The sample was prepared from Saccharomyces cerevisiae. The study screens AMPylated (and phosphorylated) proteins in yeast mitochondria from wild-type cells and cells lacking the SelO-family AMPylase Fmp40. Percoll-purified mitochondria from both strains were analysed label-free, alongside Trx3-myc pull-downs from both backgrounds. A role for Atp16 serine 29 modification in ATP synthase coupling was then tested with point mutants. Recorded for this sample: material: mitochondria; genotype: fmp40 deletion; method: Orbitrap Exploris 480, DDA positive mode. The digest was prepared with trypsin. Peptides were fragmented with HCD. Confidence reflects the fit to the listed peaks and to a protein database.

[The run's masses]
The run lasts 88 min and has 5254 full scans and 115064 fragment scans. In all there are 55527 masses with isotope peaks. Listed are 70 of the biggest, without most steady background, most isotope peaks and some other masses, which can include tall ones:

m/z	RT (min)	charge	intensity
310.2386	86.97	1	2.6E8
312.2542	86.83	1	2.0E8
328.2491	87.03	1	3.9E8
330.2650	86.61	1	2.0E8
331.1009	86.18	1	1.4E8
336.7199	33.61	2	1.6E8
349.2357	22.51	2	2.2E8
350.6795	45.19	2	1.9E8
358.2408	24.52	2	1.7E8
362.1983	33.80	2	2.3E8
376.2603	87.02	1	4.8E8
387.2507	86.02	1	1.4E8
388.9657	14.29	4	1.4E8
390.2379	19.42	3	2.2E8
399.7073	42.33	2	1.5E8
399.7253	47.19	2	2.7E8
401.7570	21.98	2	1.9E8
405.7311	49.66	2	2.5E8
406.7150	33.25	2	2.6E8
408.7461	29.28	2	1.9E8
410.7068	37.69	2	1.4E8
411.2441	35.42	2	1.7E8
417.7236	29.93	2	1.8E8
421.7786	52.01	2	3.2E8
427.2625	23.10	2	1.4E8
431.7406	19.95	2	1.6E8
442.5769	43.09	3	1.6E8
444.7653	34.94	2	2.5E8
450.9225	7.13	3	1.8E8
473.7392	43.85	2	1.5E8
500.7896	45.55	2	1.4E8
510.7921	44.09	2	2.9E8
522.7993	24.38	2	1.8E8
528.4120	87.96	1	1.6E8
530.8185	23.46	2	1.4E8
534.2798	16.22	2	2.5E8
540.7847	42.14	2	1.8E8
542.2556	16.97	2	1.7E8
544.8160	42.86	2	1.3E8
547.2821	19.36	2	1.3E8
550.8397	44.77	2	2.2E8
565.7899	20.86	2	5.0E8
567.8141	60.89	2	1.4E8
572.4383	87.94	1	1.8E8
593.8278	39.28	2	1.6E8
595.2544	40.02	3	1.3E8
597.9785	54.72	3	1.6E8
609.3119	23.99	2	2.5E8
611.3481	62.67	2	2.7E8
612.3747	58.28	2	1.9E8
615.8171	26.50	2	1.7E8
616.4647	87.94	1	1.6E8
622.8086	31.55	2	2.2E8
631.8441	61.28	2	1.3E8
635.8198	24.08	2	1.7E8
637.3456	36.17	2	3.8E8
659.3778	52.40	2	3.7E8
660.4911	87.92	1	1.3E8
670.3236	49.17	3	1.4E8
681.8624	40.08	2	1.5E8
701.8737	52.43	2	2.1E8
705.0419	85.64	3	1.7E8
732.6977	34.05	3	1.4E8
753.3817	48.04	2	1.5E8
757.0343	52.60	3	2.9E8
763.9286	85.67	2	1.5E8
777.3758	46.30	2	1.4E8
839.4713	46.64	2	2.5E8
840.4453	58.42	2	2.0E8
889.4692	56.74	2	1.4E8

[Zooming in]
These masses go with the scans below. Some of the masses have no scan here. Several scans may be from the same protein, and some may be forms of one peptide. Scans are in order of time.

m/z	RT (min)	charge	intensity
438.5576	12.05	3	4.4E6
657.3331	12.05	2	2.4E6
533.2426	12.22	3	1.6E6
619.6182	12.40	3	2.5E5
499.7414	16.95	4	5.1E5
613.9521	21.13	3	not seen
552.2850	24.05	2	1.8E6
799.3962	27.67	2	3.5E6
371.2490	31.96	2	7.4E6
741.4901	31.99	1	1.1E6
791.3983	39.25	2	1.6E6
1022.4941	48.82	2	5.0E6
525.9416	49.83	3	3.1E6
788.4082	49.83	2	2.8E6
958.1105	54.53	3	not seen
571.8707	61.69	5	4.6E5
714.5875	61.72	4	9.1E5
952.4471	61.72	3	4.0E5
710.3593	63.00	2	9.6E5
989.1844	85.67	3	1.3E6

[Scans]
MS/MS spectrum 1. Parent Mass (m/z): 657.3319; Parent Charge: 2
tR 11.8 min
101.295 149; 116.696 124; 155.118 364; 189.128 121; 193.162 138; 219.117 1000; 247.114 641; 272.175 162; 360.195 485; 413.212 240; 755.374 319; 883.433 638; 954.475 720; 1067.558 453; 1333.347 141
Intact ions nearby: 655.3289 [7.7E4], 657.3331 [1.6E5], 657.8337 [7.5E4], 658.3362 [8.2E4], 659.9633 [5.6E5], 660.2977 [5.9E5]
Possible identities:
#1 M(+15.99)VLAGAGAVDHEK (90%)
Assignments: a2 (219.117), b2 (247.114), b3 (360.195), y3 (413.212), y7 (755.374), y9 (883.433), y10 (954.475), y11 (1067.558)

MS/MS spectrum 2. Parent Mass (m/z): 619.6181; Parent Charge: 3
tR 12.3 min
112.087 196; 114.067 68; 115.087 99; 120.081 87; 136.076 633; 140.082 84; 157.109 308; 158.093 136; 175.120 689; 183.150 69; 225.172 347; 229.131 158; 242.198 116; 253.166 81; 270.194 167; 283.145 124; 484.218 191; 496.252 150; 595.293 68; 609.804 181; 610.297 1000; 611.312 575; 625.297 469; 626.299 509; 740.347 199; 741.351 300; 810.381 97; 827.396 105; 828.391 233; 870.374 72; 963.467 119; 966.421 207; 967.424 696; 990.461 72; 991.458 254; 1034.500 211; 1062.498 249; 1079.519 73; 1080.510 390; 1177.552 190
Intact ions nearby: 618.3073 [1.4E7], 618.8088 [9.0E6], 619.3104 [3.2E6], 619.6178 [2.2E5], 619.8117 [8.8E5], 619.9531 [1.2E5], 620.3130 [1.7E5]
Possible identities:
#1 YFNM(+15.99)SEHEEQKELR picked at isotope +1 (30%)
#2 something unlisted (70%)
Assignments: immonium R-NH3 (112.087), immonium F (120.081), immonium Y (136.076), y1-H2O (157.109), y1-NH3 (158.093), y1 (175.120), y2-H2O (270.194), a2 (283.145)

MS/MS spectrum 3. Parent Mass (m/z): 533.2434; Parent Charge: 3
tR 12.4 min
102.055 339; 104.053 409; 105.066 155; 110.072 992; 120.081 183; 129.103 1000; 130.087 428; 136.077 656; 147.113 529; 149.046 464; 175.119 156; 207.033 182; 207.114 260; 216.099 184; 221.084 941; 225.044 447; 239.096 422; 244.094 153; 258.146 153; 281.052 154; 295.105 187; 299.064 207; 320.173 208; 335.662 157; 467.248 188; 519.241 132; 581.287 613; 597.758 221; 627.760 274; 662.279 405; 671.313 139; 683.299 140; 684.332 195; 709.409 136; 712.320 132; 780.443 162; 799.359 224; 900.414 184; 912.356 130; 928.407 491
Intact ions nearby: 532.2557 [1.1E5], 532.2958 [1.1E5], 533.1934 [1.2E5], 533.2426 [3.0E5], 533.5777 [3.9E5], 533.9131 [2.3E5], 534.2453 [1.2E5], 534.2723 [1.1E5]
Possible identities:
#1 RYFNMSEHEEQK (99%)
Assignments: immonium E (102.055), immonium M (104.053), immonium H (110.072), immonium F (120.081), y1-H2O (129.103), y1-NH3 (130.087), immonium Y (136.077), y1 (147.113), y2-NH3 (258.146), b2 (320.173), y5++ (335.662), b3 (467.248), b4 (581.287), b9++ (597.758), b10++ (662.279), a5 (684.332), b5 (712.320), b6 (799.359), a7 (900.414), b7 (928.407)

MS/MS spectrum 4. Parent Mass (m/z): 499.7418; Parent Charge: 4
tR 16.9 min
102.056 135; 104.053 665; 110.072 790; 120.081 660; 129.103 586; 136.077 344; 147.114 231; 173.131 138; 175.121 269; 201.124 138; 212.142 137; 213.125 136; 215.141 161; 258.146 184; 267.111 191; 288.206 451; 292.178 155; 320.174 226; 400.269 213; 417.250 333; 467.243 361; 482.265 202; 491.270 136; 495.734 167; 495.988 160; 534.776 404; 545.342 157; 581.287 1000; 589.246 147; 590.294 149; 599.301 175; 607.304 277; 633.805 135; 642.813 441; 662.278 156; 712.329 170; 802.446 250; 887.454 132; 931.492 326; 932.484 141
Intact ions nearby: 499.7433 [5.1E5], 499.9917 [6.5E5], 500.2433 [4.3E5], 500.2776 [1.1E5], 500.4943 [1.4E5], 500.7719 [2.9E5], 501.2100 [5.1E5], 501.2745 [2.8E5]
Against scan 3, the neutral mass is about 398.23 Da heavier. Shared peaks include that scan's b2, b3, b4, b5 and b10++. Moved by the same mass, divided by the ion's charge: scan 3's y1 to 545.342 (y4 here), y5++ to 534.776 (y8++ here).
Possible identities:
#1 RYFNMSEHEEQKELR (99%)
Assignments: immonium E (102.056), immonium M (104.053), immonium H (110.072), immonium F (120.081), immonium Y (136.077), y1 (175.121), int(KE) (258.146), int(EH) (267.111), y2 (288.206), a2 (292.178), b2 (320.174), y3 (417.250), b3 (467.243), y8++ (534.776), y4 (545.342), b4 (581.287), b9-NH3++ (589.246), y9-H2O++ (590.294), y9++ (599.301), y10-H2O++ (633.805), y10++ (642.813), b10++ (662.278), b5 (712.329), y6 (802.446), y7 (931.492)

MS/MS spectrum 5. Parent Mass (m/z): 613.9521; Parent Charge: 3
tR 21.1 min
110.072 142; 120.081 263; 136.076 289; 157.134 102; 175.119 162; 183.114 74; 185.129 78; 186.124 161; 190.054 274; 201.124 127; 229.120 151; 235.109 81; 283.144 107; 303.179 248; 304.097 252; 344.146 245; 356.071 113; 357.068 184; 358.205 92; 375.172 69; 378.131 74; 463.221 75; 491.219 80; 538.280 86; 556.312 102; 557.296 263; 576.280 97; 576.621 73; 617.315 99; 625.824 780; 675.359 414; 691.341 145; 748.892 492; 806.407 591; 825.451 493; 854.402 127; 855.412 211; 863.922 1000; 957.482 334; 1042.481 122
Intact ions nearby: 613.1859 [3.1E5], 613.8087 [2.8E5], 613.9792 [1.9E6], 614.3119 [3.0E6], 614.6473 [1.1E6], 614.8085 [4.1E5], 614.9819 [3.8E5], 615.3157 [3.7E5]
Possible identities:
#1 YFNMSEHEEQKELR (60%)
#2 something unlisted (40%)
Assignments: immonium H (110.072), immonium F (120.081), immonium Y (136.076), y1 (175.119), a2 (283.144)

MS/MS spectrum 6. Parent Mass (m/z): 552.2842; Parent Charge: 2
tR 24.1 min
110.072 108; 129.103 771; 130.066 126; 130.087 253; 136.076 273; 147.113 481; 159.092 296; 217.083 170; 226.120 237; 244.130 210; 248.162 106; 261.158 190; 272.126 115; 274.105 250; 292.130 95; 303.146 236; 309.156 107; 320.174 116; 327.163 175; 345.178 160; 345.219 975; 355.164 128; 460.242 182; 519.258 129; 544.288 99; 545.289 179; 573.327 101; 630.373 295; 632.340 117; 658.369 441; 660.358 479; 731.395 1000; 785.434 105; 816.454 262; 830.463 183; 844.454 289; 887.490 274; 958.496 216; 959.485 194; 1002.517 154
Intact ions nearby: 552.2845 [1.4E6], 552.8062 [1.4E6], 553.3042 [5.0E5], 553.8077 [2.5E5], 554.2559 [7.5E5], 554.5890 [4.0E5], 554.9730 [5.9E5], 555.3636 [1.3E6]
Possible identities:
#1 TN(+0.98)GVASLDPTK (99%)
Assignments: y1-H2O (129.103), y1-NH3 (130.087), y1 (147.113), b2 (217.083), y2 (248.162), int(N(+0.98)GV) (272.126), b3 (274.105), y3 (345.219), b4-H2O (355.164), y4 (460.242), y5 (573.327), y6 (660.358), y7 (731.395), y8 (830.463), y9 (887.490), y10 (1002.517)

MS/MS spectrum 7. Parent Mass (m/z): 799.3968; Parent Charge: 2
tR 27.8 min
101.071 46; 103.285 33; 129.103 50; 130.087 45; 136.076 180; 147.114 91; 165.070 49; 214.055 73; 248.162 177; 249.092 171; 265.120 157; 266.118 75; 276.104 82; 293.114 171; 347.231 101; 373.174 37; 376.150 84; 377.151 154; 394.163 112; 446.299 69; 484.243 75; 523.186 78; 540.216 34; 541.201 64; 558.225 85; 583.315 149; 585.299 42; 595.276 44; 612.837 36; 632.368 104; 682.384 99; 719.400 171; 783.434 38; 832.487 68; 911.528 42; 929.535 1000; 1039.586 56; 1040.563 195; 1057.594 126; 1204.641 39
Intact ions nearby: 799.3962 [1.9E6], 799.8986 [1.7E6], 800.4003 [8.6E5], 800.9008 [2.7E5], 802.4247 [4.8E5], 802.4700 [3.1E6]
Possible identities:
#1 YETM(+15.99)QPLSGEVVTK (99%)
Assignments: immonium Q (101.071), y1-H2O (129.103), y1-NH3 (130.087), immonium Y (136.076), y1 (147.114), y2 (248.162), int(TM(+15.99)) (249.092), a2 (265.120), int(M(+15.99)Q) (276.104), b2 (293.114), y3 (347.231), int(SGEV) (373.174), b3-H2O (376.150), int(TM(+15.99)Q) (377.151), b3 (394.163), y4 (446.299), int(PLSGE) (484.243), b4-H2O (523.186), b4 (541.201), int(PLSGEV) (583.315), y6 (632.368), y7 (719.400), y8 (832.487), y9-H2O (911.528), y9 (929.535), y10-H2O (1039.586), y10-NH3 (1040.563), y10 (1057.594), y11 (1204.641)

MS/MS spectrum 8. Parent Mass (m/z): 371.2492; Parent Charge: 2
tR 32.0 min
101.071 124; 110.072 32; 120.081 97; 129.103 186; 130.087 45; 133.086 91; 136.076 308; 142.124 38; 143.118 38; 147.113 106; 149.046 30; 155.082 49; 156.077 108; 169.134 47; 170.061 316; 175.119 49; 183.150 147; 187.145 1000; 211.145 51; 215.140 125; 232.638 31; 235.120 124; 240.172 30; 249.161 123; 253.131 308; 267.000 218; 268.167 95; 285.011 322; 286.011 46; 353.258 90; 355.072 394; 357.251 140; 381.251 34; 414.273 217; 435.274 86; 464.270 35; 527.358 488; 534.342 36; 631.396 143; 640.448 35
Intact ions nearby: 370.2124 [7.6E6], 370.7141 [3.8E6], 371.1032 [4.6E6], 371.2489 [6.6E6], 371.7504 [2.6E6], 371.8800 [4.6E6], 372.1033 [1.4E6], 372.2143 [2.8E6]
Possible identities:
#1 TILGPIK (99%)
Assignments: y1-H2O (129.103), y1-NH3 (130.087), y1 (147.113), a2 (187.145), b2 (215.140), int(LGP) (268.167), y3 (357.251), int(ILGP) (381.251), y4 (414.273), y5 (527.358), y6 (640.448)

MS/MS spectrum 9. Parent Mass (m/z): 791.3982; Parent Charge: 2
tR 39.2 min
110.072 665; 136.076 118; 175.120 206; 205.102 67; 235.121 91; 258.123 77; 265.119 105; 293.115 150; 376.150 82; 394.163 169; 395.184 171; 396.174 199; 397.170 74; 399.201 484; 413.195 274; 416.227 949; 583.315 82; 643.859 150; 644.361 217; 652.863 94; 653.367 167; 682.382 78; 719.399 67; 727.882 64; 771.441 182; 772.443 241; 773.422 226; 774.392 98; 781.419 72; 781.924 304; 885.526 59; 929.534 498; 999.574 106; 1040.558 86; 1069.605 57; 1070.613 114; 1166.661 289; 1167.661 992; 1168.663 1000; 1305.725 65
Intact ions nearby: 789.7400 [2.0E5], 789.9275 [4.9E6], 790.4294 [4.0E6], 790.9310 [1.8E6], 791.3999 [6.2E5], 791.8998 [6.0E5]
Compared with scan 7, the neutral mass is about 16.00 Da lighter. Recurring here: scan 7's b2, b3, y7 and y9.
Possible identities:
#1 YETMQPLSGEVVTK (90%)
Assignments: immonium Y (136.076), a2 (265.119), b2 (293.115), b3-H2O (376.150), b3 (394.163), y7 (719.399), y9 (929.534), y10-NH3 (1040.558)

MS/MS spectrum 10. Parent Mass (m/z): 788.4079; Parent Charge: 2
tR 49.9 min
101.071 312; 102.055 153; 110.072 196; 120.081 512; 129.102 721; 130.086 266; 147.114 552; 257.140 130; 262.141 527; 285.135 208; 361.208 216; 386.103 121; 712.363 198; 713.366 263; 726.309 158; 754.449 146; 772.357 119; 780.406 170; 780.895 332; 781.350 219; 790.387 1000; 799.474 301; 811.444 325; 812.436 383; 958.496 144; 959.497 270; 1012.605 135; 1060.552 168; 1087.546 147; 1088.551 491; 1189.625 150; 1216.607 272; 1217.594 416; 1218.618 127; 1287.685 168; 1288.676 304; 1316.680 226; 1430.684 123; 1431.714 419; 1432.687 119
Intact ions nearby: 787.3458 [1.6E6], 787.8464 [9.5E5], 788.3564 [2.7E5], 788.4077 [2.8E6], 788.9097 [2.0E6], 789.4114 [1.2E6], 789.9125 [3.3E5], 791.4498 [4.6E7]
Possible identities:
#1 RLSPEEVFEQVDK (99%)
Assignments: immonium Q (101.071), immonium E (102.055), immonium F (120.081), y1-H2O (129.102), y1-NH3 (130.086), y1 (147.114), y2 (262.141), y3 (361.208), b6 (712.363), b7 (811.444), b8 (958.496), b9 (1087.546)

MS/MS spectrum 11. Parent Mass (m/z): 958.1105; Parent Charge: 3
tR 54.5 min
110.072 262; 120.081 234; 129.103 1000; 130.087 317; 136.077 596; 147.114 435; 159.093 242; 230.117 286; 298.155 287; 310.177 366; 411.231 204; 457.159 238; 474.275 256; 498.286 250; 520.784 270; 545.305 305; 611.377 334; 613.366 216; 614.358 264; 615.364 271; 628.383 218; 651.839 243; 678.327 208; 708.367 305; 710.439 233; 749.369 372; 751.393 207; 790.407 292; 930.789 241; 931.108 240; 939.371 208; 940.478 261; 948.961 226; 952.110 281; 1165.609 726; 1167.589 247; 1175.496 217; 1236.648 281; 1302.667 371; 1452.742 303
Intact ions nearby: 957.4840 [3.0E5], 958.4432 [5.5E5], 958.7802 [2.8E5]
Possible identities:
#1 ESEEVDKM(+15.99)YDEVVFDHLHEITYK picked at isotope +1 (90%)
Assignments: immonium H (110.072), immonium F (120.081), y1-H2O (129.103), y1-NH3 (130.087), immonium Y (136.077), y1 (147.114), y2 (310.177), y3 (411.231), b4-H2O (457.159), y8++ (520.784), y10++ (651.839), y6 (790.407), parent-NH3+++ (952.110), y10 (1302.667)

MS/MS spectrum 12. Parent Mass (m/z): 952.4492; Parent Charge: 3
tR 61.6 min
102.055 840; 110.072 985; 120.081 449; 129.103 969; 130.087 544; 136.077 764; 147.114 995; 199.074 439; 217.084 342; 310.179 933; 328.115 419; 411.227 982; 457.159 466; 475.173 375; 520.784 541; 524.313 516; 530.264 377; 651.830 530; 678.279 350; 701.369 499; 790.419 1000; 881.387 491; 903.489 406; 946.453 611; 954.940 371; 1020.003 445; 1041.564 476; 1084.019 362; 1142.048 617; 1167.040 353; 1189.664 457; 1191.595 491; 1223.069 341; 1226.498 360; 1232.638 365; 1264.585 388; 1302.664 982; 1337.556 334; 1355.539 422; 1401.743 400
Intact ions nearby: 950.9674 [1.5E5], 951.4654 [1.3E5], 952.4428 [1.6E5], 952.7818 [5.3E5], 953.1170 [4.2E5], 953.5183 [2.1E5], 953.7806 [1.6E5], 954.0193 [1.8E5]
Possible identities:
#1 ESEEVDKMYDEVVFDHLHEITYK (99%)
Assignments: a1 (102.055), immonium H (110.072), immonium F (120.081), y1-H2O (129.103), y1-NH3 (130.087), immonium Y (136.077), y1 (147.114), b2-H2O (199.074), b2 (217.084), y2 (310.179), b3-H2O (328.115), y3 (411.227), b4-H2O (457.159), b4 (475.173), y8++ (520.784), y4 (524.313), y10++ (651.830), b11++ (678.279), y11++ (701.369), y6 (790.419), y7 (903.489), parent-H2O+++ (946.453), y16++ (1020.003), y17++ (1084.019), b20++ (1223.069), b10 (1226.498), b21-H2O++ (1264.585), y10 (1302.664), b11-H2O (1337.556), b11 (1355.539), y11 (1401.743)

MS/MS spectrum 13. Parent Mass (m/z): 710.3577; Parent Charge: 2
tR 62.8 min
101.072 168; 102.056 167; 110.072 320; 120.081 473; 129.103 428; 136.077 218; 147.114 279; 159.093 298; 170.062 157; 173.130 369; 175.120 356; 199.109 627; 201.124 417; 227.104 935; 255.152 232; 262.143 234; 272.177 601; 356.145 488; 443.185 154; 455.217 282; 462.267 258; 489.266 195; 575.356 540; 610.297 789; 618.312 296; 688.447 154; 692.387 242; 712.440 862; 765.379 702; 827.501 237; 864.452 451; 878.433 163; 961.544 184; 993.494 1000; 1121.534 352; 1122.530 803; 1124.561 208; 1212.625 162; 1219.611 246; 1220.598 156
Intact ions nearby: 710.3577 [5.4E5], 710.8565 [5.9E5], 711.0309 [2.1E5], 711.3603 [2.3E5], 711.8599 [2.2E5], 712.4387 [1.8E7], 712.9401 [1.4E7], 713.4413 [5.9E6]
Possible identities:
#1 LSPEEVFEQVDK (99%)
Assignments: immonium Q (101.072), immonium E (102.056), immonium F (120.081), y1-H2O (129.103), y1 (147.114), a2 (173.130), b2 (201.124), y2 (262.143), int(PEE) (356.145), int(PEEV) (455.217), y4 (489.266), y10++ (610.297), y5 (618.312), y6 (765.379), y7 (864.452), y8 (993.494), y9 (1122.530)

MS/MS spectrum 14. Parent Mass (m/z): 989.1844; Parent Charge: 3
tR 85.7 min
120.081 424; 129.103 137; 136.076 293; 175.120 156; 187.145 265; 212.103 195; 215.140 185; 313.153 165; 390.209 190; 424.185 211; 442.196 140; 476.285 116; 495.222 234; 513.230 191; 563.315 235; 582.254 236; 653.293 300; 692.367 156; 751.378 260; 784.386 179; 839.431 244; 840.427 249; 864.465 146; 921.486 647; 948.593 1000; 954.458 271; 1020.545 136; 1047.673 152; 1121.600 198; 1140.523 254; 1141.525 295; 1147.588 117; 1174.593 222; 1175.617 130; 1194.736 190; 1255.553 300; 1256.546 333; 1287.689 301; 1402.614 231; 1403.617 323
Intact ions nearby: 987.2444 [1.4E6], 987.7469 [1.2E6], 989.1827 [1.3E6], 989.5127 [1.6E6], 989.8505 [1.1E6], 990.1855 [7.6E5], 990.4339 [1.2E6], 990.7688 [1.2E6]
Possible identities:
#1 LPN(+0.98)GLTIATEYIPNTSSATVGIFVDAGSR (70%)
#2 something unlisted (30%)
Assignments: immonium F (120.081), immonium Y (136.076), y1 (175.120), int(PNT) (313.153), y4 (390.209), y7 (751.378), y8 (864.465), y9 (921.486), y10 (1020.545), y11 (1121.600), b11 (1174.593), y12-NH3 (1175.617), b12 (1287.689)

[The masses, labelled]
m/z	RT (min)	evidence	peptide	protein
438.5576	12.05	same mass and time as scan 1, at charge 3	M(+15.99)VLAGAGAVDHEK	MAS1
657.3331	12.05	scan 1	M(+15.99)VLAGAGAVDHEK	MAS1
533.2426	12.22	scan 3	RYFNMSEHEEQK	PET117
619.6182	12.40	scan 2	YFNM(+15.99)SEHEEQKELR picked at isotope +1 (only a guess)	PET117, if the peptide is right
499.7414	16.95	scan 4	RYFNMSEHEEQKELR	PET117
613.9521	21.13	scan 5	YFNMSEHEEQKELR (uncertain)	PET117, if the peptide is right
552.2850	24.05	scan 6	TN(+0.98)GVASLDPTK	PET117
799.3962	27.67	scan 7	YETM(+15.99)QPLSGEVVTK	PET117
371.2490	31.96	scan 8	TILGPIK	MAS1
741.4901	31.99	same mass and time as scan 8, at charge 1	TILGPIK	MAS1
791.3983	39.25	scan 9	YETMQPLSGEVVTK	PET117
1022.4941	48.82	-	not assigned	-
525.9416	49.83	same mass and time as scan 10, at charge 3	RLSPEEVFEQVDK	MAS1
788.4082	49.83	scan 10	RLSPEEVFEQVDK	MAS1
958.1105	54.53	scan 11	ESEEVDKM(+15.99)YDEVVFDHLHEITYK picked at isotope +1	MAS1
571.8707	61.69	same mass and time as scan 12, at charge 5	ESEEVDKMYDEVVFDHLHEITYK	MAS1
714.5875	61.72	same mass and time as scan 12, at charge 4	ESEEVDKMYDEVVFDHLHEITYK	MAS1
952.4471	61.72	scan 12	ESEEVDKMYDEVVFDHLHEITYK	MAS1
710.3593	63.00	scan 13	LSPEEVFEQVDK	MAS1
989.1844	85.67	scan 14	LPN(+0.98)GLTIATEYIPNTSSATVGIFVDAGSR (uncertain)	MAS1, if the peptide is right

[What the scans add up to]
- Scans 1, 8, 10, 11, 12 and 13: 5 peptides of Mitochondrial-processing peptidase subunit beta (MAS1, P10507). These scans cover residues 150-172, 179-185, 208-220 and 408-420 of its 462 residues. Scan 14 may belong here too.
- Scans 3, 4, 6, 7 and 9: 4 peptides of Protein PET117, mitochondrial (PET117, Q02771). These scans cover residues 53-63, 67-81 and 84-97 of its 107 residues. Scans 2 and 5 may belong here too.